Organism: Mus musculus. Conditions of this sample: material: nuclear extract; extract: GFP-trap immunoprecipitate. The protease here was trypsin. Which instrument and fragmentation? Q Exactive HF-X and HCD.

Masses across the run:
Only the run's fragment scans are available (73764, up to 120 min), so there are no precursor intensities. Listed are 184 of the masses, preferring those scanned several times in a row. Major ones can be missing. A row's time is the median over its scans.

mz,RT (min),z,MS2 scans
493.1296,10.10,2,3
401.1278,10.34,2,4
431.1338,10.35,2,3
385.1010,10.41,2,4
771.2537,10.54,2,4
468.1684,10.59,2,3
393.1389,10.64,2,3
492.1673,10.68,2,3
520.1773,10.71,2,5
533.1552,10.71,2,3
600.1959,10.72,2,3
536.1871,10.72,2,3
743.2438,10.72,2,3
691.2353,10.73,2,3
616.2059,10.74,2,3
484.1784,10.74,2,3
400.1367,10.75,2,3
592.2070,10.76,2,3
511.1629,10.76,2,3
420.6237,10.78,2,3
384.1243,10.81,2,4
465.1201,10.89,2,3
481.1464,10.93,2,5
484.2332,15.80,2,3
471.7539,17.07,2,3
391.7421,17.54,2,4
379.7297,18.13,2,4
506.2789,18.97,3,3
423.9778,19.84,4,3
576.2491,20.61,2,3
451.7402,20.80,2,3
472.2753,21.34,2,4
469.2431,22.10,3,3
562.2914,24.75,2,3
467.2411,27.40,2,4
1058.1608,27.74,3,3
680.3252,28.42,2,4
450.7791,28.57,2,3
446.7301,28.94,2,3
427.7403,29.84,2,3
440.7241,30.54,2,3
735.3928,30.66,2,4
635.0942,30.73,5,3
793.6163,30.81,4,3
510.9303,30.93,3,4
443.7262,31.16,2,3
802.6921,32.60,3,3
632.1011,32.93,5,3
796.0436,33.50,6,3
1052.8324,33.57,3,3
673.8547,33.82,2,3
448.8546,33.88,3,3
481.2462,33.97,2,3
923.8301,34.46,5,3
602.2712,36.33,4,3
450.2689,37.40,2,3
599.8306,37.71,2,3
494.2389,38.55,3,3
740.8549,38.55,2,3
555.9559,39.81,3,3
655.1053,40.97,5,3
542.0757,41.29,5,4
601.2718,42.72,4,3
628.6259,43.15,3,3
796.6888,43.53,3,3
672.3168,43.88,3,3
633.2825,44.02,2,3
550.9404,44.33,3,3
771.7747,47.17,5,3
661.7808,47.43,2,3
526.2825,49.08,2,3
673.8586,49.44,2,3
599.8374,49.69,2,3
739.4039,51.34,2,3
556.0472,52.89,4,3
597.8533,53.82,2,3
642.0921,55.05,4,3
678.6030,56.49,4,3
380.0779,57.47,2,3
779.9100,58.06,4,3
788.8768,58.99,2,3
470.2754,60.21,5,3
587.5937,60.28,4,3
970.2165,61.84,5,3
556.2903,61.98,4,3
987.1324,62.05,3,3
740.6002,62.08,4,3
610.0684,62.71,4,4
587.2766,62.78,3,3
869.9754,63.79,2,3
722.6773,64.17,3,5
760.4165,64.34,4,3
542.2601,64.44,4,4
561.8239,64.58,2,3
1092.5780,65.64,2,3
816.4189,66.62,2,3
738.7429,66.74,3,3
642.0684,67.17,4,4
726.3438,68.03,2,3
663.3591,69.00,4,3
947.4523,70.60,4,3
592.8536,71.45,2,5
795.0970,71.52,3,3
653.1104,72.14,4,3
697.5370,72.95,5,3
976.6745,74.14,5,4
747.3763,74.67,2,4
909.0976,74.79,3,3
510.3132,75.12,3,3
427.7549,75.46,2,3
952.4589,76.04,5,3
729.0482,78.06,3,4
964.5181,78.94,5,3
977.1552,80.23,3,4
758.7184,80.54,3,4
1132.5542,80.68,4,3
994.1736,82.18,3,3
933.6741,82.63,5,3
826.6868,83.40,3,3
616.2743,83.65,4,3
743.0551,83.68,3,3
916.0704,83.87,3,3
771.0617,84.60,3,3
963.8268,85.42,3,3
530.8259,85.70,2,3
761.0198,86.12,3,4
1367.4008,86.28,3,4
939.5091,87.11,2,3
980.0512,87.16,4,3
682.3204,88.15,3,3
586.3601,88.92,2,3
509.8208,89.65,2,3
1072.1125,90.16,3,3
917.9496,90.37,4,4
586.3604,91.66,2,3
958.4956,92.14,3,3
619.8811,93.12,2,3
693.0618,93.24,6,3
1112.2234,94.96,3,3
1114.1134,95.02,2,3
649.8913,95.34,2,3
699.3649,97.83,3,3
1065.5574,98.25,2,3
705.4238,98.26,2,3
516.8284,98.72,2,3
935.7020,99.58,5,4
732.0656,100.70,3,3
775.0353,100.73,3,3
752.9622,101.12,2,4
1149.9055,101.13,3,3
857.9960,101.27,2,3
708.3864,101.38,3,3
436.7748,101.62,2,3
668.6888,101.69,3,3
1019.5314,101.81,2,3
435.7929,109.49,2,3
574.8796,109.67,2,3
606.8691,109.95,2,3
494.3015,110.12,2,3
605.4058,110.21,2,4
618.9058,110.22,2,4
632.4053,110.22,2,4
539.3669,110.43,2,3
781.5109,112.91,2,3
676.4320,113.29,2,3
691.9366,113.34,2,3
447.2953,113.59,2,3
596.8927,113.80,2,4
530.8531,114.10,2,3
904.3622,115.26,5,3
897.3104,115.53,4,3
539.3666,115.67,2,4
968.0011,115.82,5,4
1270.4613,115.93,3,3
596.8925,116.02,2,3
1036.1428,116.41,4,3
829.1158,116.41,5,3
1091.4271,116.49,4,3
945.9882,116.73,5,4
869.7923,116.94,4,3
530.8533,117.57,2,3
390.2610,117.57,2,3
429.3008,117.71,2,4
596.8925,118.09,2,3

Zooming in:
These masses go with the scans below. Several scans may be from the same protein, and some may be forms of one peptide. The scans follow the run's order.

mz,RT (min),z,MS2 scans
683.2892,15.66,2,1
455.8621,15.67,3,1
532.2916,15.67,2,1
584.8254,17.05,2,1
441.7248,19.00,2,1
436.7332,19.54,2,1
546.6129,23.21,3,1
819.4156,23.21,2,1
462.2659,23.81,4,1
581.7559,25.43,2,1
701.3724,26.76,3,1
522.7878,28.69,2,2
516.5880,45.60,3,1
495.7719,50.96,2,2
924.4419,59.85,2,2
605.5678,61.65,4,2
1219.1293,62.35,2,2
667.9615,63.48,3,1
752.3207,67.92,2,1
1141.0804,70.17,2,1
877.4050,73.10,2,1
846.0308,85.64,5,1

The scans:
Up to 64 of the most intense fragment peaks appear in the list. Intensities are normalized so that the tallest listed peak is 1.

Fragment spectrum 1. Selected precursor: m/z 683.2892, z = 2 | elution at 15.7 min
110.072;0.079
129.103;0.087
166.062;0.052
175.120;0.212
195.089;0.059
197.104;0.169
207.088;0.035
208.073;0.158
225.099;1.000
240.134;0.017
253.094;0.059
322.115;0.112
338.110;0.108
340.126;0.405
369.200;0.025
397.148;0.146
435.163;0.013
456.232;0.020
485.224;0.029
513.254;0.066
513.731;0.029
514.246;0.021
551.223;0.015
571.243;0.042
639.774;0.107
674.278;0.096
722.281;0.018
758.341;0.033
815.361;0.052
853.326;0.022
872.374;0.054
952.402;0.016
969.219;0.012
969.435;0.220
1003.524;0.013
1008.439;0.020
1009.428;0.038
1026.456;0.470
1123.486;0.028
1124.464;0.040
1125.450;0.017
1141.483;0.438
Fragment annotation:
y1: 175.120
y3: 369.200
y4: 456.232
y5: 513.254
y7: 758.341
y8: 815.361
y9: 872.374
y10: 969.435
y10++: 485.224
y11: 1026.456
y11++: 513.731
y12: 1141.483
y12++: 571.243
y13++: 639.774
b2: 225.099
b3: 340.126
b4: 397.148
b6: 551.223
b8: 722.281
b9: 853.326
y10-NH3: 952.402
y11-H2O: 1008.439
y11-NH3: 1009.428
y12-NH3: 1124.464
b2-H2O: 207.088
b3-H2O: 322.115
a2: 197.104
int. GH: 195.089
int. HD: 253.094
imm(H): 110.072
Likeliest peptide: SHDGPGGNMGSGHR (0.99)

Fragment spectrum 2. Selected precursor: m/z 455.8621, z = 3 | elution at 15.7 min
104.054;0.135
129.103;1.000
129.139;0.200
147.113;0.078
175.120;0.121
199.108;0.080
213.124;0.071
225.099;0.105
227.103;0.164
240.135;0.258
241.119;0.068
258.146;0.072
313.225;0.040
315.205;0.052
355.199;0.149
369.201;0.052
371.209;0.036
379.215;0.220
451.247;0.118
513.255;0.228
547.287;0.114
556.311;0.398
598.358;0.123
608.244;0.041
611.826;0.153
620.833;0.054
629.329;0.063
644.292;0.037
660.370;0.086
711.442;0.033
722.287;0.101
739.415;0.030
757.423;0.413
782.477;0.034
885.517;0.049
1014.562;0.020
The same neutral mass as scan 1, at another charge and at about the same time. Shared peaks include that scan's b2, b8, y1, y3 and y5.
Fragment annotation:
y1: 175.120
y3: 369.201
y5: 513.255
y6: 644.292
b2: 225.099
b7: 608.244
b8: 722.287
imm(M): 104.054
Likeliest peptide: SHDGPGGNMGSGHR (0.90)
Likely co-fragmented peptide: KALPPEKK (2+), giving y1 147.113, b3 313.225, y5 598.358, y6 711.442, y7 782.477

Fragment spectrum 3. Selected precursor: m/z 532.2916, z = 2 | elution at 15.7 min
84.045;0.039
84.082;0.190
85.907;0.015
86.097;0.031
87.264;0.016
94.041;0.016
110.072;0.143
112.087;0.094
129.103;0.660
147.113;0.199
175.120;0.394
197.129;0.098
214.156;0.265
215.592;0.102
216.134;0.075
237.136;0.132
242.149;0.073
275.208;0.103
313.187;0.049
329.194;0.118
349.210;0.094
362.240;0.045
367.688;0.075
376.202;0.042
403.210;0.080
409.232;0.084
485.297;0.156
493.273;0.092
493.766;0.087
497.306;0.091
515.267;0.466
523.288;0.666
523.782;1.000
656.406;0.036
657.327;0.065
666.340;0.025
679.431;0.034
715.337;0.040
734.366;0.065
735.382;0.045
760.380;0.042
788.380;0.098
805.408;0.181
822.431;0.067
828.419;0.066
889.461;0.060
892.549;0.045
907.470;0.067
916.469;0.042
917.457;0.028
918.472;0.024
Fragment annotation:
y1: 175.120
y3: 329.194
y4: 485.297
y6++: 376.202
y7: 822.431
b2: 242.149
b3: 313.187
b6: 735.382
b8: 889.461
y6-NH3: 734.366
y6-NH3++: 367.688
y7-NH3: 805.408
y7-NH3++: 403.210
a2: 214.156
parent-H2O++: 523.288
parent-NH3++: 523.782
imm(E-H2O): 84.045
imm(L/I): 86.097
imm(H): 110.072
imm(R-NH3): 112.087
Likeliest peptide: QIAHERGPR (0.95)

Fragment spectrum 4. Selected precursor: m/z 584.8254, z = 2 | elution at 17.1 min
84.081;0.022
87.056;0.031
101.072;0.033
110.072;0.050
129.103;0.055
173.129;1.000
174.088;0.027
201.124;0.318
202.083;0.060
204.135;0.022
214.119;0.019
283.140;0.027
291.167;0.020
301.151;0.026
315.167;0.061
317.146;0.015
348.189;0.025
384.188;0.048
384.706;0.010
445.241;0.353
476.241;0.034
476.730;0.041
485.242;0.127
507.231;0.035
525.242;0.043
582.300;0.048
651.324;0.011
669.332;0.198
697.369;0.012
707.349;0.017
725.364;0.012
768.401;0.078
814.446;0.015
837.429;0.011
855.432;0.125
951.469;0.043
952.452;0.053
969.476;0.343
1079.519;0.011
Fragment annotation:
b2: 201.124
b8: 814.446
y1-H2O: 129.103
a2: 173.129
imm(K-NH3): 84.081
imm(H): 110.072
Likeliest peptide: SLRTTAPSHAK (0.60); else none of these (0.40)
Likely co-fragmented peptide: TVNSVSHPGSGK (2+), giving y2 204.135, y3 291.167, b3 315.167, y4 348.189, y5 445.241, y6 582.300, y7 669.332, y8 768.401, y9 855.432, y10 969.476

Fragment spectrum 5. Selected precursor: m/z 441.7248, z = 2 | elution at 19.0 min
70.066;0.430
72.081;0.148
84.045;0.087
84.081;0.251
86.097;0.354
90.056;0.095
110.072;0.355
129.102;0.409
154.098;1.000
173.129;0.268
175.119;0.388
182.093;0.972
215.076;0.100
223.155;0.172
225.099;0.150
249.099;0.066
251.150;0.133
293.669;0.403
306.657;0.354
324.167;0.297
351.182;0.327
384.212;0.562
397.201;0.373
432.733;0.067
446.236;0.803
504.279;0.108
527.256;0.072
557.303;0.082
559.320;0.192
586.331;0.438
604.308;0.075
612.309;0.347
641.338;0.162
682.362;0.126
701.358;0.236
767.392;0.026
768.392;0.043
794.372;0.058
Fragment annotation: no assignments
Likeliest peptide: no confident match

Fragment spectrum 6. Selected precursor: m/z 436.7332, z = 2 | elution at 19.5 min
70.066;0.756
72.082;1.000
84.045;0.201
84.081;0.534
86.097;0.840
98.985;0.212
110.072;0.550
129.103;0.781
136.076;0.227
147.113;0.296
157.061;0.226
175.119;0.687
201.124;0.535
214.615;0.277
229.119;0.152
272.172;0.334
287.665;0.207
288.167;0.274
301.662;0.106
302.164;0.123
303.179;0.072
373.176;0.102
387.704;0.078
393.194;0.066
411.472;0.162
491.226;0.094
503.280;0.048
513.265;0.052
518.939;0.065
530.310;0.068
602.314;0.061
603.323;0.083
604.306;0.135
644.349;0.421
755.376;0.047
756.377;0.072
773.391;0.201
Fragment annotation:
y1: 175.119
y2: 303.179
y4: 530.310
y5: 644.349
y6: 773.391
b2: 229.119
y6-H2O: 755.376
a2: 201.124
imm(V): 72.082
imm(E-H2O): 84.045
imm(L/I): 86.097
Likeliest peptide: VENNLQR (0.99)

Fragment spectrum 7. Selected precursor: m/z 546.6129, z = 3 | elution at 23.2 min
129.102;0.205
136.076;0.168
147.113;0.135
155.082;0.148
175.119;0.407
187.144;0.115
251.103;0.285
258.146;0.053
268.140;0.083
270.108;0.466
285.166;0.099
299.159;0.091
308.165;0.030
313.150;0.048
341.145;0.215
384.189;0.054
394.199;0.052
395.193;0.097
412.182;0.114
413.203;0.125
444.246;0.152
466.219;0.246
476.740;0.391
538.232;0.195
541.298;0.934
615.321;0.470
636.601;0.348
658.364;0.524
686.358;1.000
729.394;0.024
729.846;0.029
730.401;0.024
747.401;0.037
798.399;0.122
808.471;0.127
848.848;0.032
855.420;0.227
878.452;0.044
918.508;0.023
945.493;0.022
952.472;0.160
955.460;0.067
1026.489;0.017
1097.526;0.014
Fragment annotation:
y1: 147.113
y4: 444.246
y5: 541.298
y8: 798.399
y9: 855.420
y10: 952.472
y10++: 476.740
b2: 285.166
b6: 615.321
b6++: 308.165
b7: 686.358
b10: 955.460
b11: 1026.489
b12: 1097.526
y1-H2O: 129.102
y2-H2O: 258.146
b2-NH3: 268.140
b6-H2O++: 299.159
a7: 658.364
int. PG: 155.082
int. PGD: 270.108
int. APGD: 341.145
int. PPAE: 395.193
int. PGDAA: 412.182
Likeliest peptide: RQSATAAPGDAAPPAEK (0.99)

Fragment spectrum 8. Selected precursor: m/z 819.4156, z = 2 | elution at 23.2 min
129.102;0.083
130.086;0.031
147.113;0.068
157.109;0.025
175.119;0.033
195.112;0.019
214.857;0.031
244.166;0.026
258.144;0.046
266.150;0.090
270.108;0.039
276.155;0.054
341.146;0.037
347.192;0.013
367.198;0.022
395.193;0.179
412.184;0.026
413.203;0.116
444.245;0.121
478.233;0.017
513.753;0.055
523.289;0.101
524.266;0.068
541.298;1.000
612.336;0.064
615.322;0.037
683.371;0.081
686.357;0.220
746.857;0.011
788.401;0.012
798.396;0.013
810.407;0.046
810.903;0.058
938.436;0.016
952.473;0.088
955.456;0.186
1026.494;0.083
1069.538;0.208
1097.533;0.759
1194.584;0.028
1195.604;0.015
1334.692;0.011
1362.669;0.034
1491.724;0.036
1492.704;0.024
The same neutral mass as scan 7, in a different charge state and at about the same time. The peaks in common include scan 7's b10, b11, b12, y1, y4, y5, y8 and y10.
Fragment annotation:
y1: 147.113
y2: 276.155
y3: 347.192
y4: 444.245
y5: 541.298
y6: 612.336
y7: 683.371
y8: 798.396
y10: 952.473
y13: 1195.604
b6: 615.322
b7: 686.357
b10: 955.456
b10++: 478.233
b11: 1026.494
b11++: 513.753
b12: 1097.533
b13: 1194.584
b15: 1362.669
b16: 1491.724
y1-H2O: 129.102
y1-NH3: 130.086
y2-H2O: 258.144
y5-H2O: 523.289
y5-NH3: 524.266
b10-NH3: 938.436
a12: 1069.538
parent-H2O++: 810.407
parent-NH3++: 810.903
int. PP: 195.112
int. APP: 266.150
int. PGD: 270.108
int. APGD: 341.146
int. PPAE: 395.193
int. PGDAA: 412.184
Likeliest peptide: RQSATAAPGDAAPPAEK (0.99)

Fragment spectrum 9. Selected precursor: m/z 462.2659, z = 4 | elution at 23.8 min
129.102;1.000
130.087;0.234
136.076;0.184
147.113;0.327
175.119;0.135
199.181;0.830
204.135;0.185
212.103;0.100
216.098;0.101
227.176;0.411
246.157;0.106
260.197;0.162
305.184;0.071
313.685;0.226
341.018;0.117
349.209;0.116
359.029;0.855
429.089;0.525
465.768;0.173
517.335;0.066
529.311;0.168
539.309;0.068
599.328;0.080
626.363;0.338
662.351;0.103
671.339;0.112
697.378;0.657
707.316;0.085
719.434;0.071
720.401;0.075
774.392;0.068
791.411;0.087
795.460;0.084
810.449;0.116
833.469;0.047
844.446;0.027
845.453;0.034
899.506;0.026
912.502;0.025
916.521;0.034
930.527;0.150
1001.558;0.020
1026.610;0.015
Fragment annotation:
y1: 147.113
y2: 260.197
y4: 517.335
y6: 719.434
y7: 833.469
y8: 930.527
y8++: 465.768
y9: 1001.558
b8: 916.521
y1-H2O: 129.102
y1-NH3: 130.087
y8-H2O: 912.502
b8-NH3: 899.506
b13-H2O++: 720.401
imm(Y): 136.076
Likeliest peptide: KYKPLNTAPNTTKEIK (0.90)

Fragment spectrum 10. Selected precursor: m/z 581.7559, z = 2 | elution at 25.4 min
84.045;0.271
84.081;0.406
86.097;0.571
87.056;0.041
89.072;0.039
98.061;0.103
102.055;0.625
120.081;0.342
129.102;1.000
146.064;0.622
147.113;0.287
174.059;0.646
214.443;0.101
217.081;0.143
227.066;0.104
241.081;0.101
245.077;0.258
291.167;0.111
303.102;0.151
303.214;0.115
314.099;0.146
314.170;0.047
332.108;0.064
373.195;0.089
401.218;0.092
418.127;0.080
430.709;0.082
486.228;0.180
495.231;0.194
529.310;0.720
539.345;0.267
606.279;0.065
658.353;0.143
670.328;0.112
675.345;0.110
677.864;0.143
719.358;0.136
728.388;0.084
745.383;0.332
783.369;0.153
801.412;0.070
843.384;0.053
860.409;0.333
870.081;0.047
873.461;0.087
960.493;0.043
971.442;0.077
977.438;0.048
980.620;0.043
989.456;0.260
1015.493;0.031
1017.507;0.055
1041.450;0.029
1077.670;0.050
Fragment annotation:
y1: 147.113
y2: 303.214
y4: 529.310
y5: 658.353
y6: 745.383
y6++: 373.195
y7: 860.409
y7++: 430.709
y8: 989.456
y8++: 495.231
b1: 174.059
b2: 303.102
b3: 418.127
y1-H2O: 129.102
y7-NH3: 843.384
y8-H2O: 971.442
y8-H2O++: 486.228
a1: 146.064
int. SE: 217.081
int. ED-H2O: 227.066
int. ED: 245.077
int. EDS-H2O: 314.099
int. EDS: 332.108
imm(E-H2O): 84.045
imm(K-NH3): 84.081
imm(E): 102.055
Likeliest peptide: (ac)-MEDSEPERK (0.99)
Likely co-fragmented peptide: FGGSRTGPLSGK (2+), giving y3 291.167, b9 873.461, b10 960.493, b11 1017.507

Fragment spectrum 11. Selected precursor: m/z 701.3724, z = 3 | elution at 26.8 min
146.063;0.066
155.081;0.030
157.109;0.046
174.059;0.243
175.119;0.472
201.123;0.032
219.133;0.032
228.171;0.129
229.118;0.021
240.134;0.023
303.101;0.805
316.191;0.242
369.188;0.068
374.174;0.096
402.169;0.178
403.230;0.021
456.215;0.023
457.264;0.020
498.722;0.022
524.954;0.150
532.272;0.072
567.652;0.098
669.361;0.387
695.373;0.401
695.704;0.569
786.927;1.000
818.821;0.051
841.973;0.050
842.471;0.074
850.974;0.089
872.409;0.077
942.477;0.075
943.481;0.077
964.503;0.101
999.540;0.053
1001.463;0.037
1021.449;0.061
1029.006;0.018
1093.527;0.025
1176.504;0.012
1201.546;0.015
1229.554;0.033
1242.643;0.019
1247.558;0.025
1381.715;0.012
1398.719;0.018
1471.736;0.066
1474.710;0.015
Fragment annotation:
y1: 175.119
y5++: 316.191
y14++: 786.927
y15++: 850.974
y15+++: 567.652
b1: 174.059
b2: 303.101
b3: 402.169
b13: 1471.736
b17++: 964.503
y1-H2O: 157.109
y15-H2O++: 841.973
a1: 146.063
a3: 374.174
parent-H2O+++: 695.373
parent-NH3+++: 695.704
int. PG: 155.081
int. EV-CO: 201.123
int. VK: 228.171
int. EV: 229.118
int. SGRR: 457.264
y15-H2O++ isotope: 842.471
Likeliest peptide: (ac)-MEVKPPPGRPQPDSGRRR (0.90)

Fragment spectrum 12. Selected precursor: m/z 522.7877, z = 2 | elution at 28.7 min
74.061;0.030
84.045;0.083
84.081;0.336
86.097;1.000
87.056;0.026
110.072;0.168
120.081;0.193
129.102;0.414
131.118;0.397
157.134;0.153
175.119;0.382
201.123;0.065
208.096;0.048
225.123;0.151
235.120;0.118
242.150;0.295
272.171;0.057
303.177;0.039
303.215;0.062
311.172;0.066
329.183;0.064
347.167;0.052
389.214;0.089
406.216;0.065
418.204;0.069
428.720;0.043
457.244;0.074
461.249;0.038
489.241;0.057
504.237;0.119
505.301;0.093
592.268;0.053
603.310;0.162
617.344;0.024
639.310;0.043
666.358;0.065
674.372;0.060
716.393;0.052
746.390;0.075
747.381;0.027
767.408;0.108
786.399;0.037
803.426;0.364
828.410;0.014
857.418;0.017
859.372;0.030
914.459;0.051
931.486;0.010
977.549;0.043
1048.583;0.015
Fragment annotation:
y3: 389.214
y4: 504.237
y5: 603.310
y6: 716.393
y7: 803.426
y8: 931.486
b2: 242.150
b3: 329.183
y1-H2O: 129.102
y7-NH3: 786.399
y8-NH3: 914.459
y8-H2O++: 457.244
b2-NH3: 225.123
b3-H2O: 311.172
int. SI: 201.123
imm(Q-NH3): 84.045
imm(K-NH3): 84.081
imm(L/I): 86.097
imm(N): 87.056
Likeliest peptide: LQSIVDNQK (0.99)

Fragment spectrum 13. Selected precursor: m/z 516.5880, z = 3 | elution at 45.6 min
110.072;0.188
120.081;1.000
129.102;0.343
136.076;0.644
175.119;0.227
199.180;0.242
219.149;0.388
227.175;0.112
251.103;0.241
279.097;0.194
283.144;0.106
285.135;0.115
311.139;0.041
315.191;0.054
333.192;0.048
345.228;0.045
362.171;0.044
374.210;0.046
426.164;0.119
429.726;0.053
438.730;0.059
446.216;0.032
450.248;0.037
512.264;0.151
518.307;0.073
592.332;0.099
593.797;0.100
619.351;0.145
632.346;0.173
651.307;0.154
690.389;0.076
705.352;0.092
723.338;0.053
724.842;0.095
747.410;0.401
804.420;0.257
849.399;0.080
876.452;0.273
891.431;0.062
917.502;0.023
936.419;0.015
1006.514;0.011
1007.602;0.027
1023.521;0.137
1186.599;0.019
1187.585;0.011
Fragment annotation:
y4: 518.307
y5: 619.351
y6: 690.389
y7: 747.410
y7++: 374.210
y8: 876.452
y8++: 438.730
y9: 1023.521
y9++: 512.264
y10++: 593.797
y11++: 651.307
y12++: 724.842
b3: 362.171
y1-H2O: 129.102
y8-H2O++: 429.726
a2: 219.149
int. DY-CO: 251.103
int. DY: 279.097
int. YF-CO: 283.144
int. YF: 311.139
int. FDY: 426.164
imm(F): 120.081
imm(Y): 136.076
Likeliest peptide: VFDYFEGATSQRK (0.99)

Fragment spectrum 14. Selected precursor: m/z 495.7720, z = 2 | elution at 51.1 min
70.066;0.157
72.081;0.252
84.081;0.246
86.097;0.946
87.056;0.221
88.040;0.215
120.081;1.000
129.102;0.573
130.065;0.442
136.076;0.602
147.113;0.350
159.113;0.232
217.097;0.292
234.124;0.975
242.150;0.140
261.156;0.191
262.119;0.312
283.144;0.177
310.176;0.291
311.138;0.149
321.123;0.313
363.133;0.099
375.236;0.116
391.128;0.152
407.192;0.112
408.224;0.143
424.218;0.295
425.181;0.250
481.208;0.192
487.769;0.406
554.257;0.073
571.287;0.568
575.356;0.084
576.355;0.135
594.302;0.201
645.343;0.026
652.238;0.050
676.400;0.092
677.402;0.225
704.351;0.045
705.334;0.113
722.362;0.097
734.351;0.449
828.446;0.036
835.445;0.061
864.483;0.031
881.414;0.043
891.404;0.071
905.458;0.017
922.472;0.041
Fragment annotation: no assignments
Likeliest peptide: unassigned

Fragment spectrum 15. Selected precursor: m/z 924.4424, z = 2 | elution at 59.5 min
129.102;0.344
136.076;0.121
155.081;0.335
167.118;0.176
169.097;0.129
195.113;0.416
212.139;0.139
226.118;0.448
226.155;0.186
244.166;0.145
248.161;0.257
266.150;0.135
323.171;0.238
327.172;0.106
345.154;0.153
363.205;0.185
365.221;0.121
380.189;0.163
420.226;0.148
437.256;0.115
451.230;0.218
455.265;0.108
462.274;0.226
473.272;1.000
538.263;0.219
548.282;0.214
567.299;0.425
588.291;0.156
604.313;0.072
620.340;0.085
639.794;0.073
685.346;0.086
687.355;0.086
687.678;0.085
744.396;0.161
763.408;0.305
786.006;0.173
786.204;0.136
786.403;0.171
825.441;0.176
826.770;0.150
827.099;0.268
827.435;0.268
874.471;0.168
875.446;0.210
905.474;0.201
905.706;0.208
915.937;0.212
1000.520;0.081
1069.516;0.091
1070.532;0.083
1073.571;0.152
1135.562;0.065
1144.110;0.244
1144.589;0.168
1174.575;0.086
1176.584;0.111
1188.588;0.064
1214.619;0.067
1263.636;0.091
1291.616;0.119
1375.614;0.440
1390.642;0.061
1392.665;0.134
Fragment annotation:
y2: 248.161
y4: 473.272
y10: 1174.575
y12: 1390.642
b3: 345.154
b11++: 639.794
b12: 1375.614
y1-H2O: 129.102
y4-H2O: 455.265
parent-NH3++: 915.937
Likeliest peptide: WGTLTDCVVM(ox)RD(-h2o)PQTK (0.20); else WGTLTD(-h2o)CVVM(ox)RDPQTK (0.05); else none of these (0.75)
The site of the modification is ambiguous.

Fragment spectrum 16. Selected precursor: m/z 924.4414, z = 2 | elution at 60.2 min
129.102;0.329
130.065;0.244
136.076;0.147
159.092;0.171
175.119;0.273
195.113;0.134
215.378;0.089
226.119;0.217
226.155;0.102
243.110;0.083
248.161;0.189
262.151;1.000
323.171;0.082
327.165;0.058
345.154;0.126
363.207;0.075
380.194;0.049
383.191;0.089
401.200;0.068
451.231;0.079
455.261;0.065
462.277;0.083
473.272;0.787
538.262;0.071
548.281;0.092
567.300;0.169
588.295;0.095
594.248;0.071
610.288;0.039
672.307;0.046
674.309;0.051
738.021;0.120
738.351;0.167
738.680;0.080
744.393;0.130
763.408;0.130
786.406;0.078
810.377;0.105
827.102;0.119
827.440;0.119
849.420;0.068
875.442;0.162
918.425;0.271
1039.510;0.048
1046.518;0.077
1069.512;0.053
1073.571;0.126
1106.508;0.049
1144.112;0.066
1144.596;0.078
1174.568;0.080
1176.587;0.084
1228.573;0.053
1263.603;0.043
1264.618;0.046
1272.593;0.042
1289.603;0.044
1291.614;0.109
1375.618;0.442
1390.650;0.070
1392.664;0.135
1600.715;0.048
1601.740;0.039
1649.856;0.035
Fragment annotation: no assignments
Likeliest peptide: unknown

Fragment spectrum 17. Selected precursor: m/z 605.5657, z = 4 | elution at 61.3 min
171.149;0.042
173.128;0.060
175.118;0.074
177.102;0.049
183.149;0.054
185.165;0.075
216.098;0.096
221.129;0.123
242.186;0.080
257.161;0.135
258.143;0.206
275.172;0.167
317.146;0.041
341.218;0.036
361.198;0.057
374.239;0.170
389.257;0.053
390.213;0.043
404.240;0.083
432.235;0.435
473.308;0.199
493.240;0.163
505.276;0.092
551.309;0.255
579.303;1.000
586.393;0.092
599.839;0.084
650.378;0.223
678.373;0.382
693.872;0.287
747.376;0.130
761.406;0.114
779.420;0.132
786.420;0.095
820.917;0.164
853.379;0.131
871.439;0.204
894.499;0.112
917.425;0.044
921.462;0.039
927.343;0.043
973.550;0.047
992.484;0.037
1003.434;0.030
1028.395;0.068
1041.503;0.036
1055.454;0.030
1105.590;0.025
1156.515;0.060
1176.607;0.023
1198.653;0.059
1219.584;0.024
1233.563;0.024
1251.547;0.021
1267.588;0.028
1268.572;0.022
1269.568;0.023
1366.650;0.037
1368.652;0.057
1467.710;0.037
Fragment annotation:
y2: 275.172
y3: 374.239
y4: 473.308
y5: 586.393
y13++: 747.376
y14++: 820.917
y15++: 871.439
b3: 361.198
b4: 432.235
b5: 579.303
b6: 678.373
b7: 779.420
b7++: 390.213
b15++: 853.379
b16++: 917.425
y2-H2O: 257.161
y2-NH3: 258.143
b7-H2O: 761.406
a4: 404.240
a5: 551.309
a6: 650.378
int. KI: 242.186
Likeliest peptide: RGFAFVTFDD(-h2o)HDTVDKIVVQK (0.20); else RGFAFVTFDDHD(-h2o)TVDKIVVQK (0.20); else RGFAFVTFDDHDTVD(-h2o)KIVVQK (0.20); else RGFAFVTFDDHDT(-h2o)VDKIVVQK (0.15); else none of these (0.25)
The site of the modification is ambiguous.

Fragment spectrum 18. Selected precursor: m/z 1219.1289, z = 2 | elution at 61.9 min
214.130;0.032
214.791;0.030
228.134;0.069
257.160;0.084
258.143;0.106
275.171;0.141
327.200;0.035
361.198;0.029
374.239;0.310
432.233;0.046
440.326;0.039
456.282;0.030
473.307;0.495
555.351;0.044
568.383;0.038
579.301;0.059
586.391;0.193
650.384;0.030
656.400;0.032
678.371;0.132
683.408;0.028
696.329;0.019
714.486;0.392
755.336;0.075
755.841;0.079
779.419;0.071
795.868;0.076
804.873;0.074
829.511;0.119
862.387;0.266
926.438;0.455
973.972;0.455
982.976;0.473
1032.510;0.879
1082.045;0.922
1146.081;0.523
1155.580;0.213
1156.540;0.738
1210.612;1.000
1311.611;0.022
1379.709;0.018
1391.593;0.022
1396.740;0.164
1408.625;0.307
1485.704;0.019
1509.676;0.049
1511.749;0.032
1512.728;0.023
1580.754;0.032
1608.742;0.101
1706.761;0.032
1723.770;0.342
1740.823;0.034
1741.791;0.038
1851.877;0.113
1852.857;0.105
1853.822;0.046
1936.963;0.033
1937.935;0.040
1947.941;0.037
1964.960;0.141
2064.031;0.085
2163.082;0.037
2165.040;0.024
Fragment annotation:
y2: 275.171
y3: 374.239
y4: 473.307
y5: 586.391
y6: 714.486
y7: 829.511
y12: 1396.740
b2: 214.130
b3: 361.198
b4: 432.233
b5: 579.301
b6: 678.371
b7: 779.419
b10: 1156.540
b12: 1408.625
b13: 1509.676
b13++: 755.336
b14: 1608.742
b14++: 804.873
b15: 1723.770
b15++: 862.387
b16: 1851.877
b16++: 926.438
b17: 1964.960
b17++: 982.976
b18: 2064.031
b18++: 1032.510
b19: 2163.082
b19++: 1082.045
b20++: 1146.081
y2-H2O: 257.160
y2-NH3: 258.143
y4-NH3: 456.282
y12-NH3: 1379.709
b12-NH3: 1391.593
b14-H2O++: 795.868
b17-H2O++: 973.972
a14: 1580.754
a17: 1936.963
parent-NH3++: 1210.612
int. VQ: 228.134
int. VVQ: 327.200
b13++ isotope: 755.841
Likeliest peptide: RGFAFVTFDDHDTVDKIVVQK (0.99)

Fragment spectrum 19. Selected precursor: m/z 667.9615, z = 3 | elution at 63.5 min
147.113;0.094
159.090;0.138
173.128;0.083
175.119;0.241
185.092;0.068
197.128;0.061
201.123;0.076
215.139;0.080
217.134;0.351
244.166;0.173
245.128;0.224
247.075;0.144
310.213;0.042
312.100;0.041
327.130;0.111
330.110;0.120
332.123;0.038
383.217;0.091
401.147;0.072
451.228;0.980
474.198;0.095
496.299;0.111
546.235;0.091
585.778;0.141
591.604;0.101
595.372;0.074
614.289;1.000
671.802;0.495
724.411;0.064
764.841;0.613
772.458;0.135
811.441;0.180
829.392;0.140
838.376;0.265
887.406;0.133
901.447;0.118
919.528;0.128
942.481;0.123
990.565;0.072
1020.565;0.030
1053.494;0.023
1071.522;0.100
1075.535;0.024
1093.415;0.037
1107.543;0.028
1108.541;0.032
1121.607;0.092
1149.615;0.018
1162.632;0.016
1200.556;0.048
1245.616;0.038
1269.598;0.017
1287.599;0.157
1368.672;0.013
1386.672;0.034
Fragment annotation:
y1: 175.119
y8: 901.447
y8++: 451.228
y11++: 585.778
y12++: 614.289
y13++: 671.802
y14++: 764.841
y15++: 838.376
y16+++: 591.604
b4: 327.130
b5: 474.198
int. PF-CO: 217.134
int. PF: 245.128
int. GDPM: 401.147
int. DPFW: 546.235
imm(W): 159.090
Likeliest peptide: GGDPFWDGPGDPMRGGPMR (0.90)

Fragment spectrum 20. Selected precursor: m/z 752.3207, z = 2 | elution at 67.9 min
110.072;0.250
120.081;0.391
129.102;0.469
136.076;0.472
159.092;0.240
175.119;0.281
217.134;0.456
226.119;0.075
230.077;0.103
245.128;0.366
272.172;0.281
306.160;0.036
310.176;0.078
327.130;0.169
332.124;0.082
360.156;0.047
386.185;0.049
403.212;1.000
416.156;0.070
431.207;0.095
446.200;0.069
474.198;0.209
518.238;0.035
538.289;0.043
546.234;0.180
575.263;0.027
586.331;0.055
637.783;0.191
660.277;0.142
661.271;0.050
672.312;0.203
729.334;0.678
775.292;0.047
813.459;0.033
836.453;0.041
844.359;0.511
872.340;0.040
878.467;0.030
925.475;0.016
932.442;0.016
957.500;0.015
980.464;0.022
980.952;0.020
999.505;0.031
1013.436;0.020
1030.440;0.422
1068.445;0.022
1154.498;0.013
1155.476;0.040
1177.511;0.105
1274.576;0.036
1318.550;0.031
Relative to scan 19, this peptide measures about 498.24 Da lighter. Recurring here: scan 19's b4, b5 and y1. Moved by the same mass: that scan's y8 to 403.212 (y3 here).
Fragment annotation:
y1: 175.119
y2: 306.160
y3: 403.212
y4: 518.238
y5: 575.263
y6: 672.312
y7: 729.334
y8: 844.359
y9: 1030.440
y10: 1177.511
y11++: 637.783
b3: 230.077
b4: 327.130
b5: 474.198
b6: 660.277
y3-NH3: 386.185
a5: 446.200
int. PF-CO: 217.134
int. PF: 245.128
int. DPF: 360.156
int. PFW: 431.207
int. DPFW: 546.234
imm(F): 120.081
imm(W): 159.092
Likeliest peptide: GGDPFWDGPGDPMR (0.99)

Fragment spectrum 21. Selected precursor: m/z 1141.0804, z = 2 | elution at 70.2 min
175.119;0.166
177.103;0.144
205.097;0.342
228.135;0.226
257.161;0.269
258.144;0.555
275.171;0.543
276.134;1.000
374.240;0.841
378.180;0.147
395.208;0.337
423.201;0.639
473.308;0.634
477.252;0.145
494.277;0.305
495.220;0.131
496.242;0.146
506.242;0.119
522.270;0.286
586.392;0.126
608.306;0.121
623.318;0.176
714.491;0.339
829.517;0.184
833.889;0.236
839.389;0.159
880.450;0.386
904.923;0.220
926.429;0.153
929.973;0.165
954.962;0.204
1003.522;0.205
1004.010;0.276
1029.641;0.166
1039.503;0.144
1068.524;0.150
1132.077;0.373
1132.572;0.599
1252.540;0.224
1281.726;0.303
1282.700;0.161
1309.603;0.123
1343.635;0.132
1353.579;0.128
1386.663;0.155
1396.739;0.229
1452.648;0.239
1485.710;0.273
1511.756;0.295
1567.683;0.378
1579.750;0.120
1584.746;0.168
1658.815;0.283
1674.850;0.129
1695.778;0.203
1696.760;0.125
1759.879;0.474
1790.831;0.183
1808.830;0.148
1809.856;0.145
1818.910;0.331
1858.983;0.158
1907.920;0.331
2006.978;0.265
Relative to scan 18, the neutral mass is about 156.10 Da lighter. The peaks in common include scan 18's y2, y3, y4, y5, y6, y7 and y12. Moved by the same mass: that scan's b3 to 205.097 (b2 here), b4 to 276.134 (b3 here), b5 to 423.201 (b4 here), b6 to 522.270 (b5 here), b7 to 623.318 (b6 here).
Fragment annotation:
y2: 275.171
y3: 374.240
y4: 473.308
y5: 586.392
y6: 714.491
y7: 829.517
y9: 1029.641
y11: 1281.726
y12: 1396.739
y13: 1511.756
y14: 1658.815
y15: 1759.879
y15++: 880.450
y16: 1858.983
y16++: 929.973
y17++: 1003.522
b2: 205.097
b3: 276.134
b4: 423.201
b5: 522.270
b6: 623.318
b11: 1252.540
b12: 1353.579
b13: 1452.648
b14: 1567.683
b15: 1695.778
b16: 1808.830
b16++: 904.923
b17: 1907.920
b18: 2006.978
b18++: 1004.010
y2-H2O: 257.161
y2-NH3: 258.144
b15-H2O++: 839.389
b16-H2O: 1790.831
a2: 177.103
a4: 395.208
a5: 494.277
parent-H2O++: 1132.077
parent-NH3++: 1132.572
int. VQ: 228.135
Likeliest peptide: GFAFVTFDDHDTVDKIVVQK (0.99)

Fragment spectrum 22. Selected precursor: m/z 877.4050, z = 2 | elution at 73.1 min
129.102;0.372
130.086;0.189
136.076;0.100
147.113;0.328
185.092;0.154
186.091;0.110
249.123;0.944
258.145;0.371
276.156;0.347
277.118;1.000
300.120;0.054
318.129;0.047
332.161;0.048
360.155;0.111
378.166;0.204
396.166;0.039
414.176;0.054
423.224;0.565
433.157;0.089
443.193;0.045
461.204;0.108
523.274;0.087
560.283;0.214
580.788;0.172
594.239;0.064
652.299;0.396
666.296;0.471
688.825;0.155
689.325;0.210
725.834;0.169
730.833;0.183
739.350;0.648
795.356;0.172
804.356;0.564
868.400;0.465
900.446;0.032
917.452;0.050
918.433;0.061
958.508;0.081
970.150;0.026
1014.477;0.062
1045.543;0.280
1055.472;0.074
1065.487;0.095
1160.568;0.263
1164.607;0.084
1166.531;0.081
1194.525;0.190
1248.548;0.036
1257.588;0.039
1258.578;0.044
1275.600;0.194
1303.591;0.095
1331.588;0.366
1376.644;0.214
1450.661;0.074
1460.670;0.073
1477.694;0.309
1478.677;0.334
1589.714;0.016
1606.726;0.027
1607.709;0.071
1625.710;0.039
Fragment annotation:
y1: 147.113
y2: 276.156
y3: 423.224
y4: 560.283
y5: 689.325
y7: 958.508
y8: 1045.543
y8++: 523.274
y9: 1160.568
y9++: 580.788
y10: 1275.600
y11: 1376.644
y11++: 688.825
y12: 1477.694
y12++: 739.350
y13: 1606.726
b2: 277.118
b3: 378.166
b5: 594.239
b9: 1065.487
b10: 1194.525
b11: 1331.588
b11++: 666.296
b13: 1607.709
b13++: 804.356
y1-H2O: 129.102
y1-NH3: 130.086
y2-H2O: 258.145
y10-H2O: 1257.588
y10-NH3: 1258.578
b3-H2O: 360.155
b4-H2O: 461.204
b12-H2O++: 730.833
a2: 249.123
a10: 1166.531
a11: 1303.591
parent-H2O++: 868.400
int. TTD-H2O: 300.120
int. TTD: 318.129
int. EHF-H2O: 396.166
int. EHF: 414.176
int. TTDD: 433.157
Likeliest peptide: FETTDDSLREHFEK (0.99)

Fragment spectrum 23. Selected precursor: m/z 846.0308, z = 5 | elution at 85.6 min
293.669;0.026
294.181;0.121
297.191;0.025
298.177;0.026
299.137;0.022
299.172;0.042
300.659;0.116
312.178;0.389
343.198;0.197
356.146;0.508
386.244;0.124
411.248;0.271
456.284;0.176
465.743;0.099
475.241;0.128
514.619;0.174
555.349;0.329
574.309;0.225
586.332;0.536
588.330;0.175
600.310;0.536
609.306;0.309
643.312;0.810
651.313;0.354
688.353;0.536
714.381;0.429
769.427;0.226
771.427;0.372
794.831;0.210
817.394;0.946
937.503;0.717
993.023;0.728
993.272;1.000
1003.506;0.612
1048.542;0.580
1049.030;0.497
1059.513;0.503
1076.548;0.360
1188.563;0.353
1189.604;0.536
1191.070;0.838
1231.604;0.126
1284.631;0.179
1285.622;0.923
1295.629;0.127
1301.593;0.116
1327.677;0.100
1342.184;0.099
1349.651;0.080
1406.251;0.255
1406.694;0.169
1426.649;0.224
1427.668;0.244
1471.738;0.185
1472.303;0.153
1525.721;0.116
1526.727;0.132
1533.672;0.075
Fragment annotation:
y2: 312.178
y3: 411.248
y4: 574.309
y5: 688.353
y6: 817.394
y7++: 465.743
y8: 1059.513
y9: 1188.563
y10: 1285.622
y10++: 643.312
b3: 343.198
b4: 456.284
b5: 555.349
b26+++: 937.503
y19-H2O++: 1191.070
int. PEE: 356.146
Likeliest peptide: KDVLVATDVASKGLDFPAIQHVINYDMPEEIENYVHR (0.90)

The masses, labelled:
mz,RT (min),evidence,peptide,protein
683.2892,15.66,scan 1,SHDGPGGNMGSGHR,Ppp1r10
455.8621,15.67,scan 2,SHDGPGGNMGSGHR,Ppp1r10
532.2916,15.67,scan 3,QIAHERGPR,Ncor2
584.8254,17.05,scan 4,SLRTTAPSHAK (uncertain),"Ppp1r10, if the peptide is right"
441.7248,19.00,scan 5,unassigned,-
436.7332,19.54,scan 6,VENNLQR,Ndc80
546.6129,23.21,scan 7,RQSATAAPGDAAPPAEK,Ppp1r10
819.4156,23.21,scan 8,RQSATAAPGDAAPPAEK,Ppp1r10
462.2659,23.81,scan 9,KYKPLNTAPNTTKEIK,Ppp1r10
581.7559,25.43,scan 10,(ac)-MEDSEPERK,Ddx41
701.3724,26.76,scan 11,(ac)-MEVKPPPGRPQPDSGRRR,Hnrnpa3
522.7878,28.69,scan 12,LQSIVDNQK,Ndc80
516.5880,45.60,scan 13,VFDYFEGATSQRK,Scaf8
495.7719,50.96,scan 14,unassigned,-
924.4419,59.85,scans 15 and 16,WGTLTDCVVM(ox)RD(-h2o)PQTK (only a guess),"Hnrnpa3, if the peptide is right"
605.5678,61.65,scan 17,RGFAFVTFDD(-h2o)HDTVDKIVVQK (only a guess),"Hnrnpa3, if the peptide is right"
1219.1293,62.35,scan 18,RGFAFVTFDDHDTVDKIVVQK,Hnrnpa3
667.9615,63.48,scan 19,GGDPFWDGPGDPMRGGPMR,Ppp1r10
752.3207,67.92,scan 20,GGDPFWDGPGDPMR,Ppp1r10
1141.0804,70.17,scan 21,GFAFVTFDDHDTVDKIVVQK,Hnrnpa3
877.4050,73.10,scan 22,FETTDDSLREHFEK,Hnrnpa3
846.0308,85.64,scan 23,KDVLVATDVASKGLDFPAIQHVINYDMPEEIENYVHR,Ddx41

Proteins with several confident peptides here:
- Scans 1, 2, 7, 8, 9, 19 and 20: 5 peptides of Serine/threonine-protein phosphatase 1 regulatory subunit 10 (Ppp1r10, Q80W00). These scans cover residues 245-277, 675-693 and 767-780 of its 888 residues. Scan 4 may belong here too.
- Scans 6 and 12: 2 peptides of Kinetochore protein NDC80 homolog (Ndc80, Q9D0F1). These scans cover residues 352-360 and 578-584 of its 642 residues.
- Scans 10 and 23: 2 peptides of Probable ATP-dependent RNA helicase DDX41 (Ddx41, Q91VN6). These scans cover residues 1-9 and 483-519 of its 622 residues.
- Scans 11, 18, 21 and 22: 4 peptides of Heterogeneous nuclear ribonucleoprotein A3 (Hnrnpa3, Q8BG05). These scans cover residues 1-18, 44-57 and 167-187 of its 379 residues. Scans 15 and 17 may belong here too.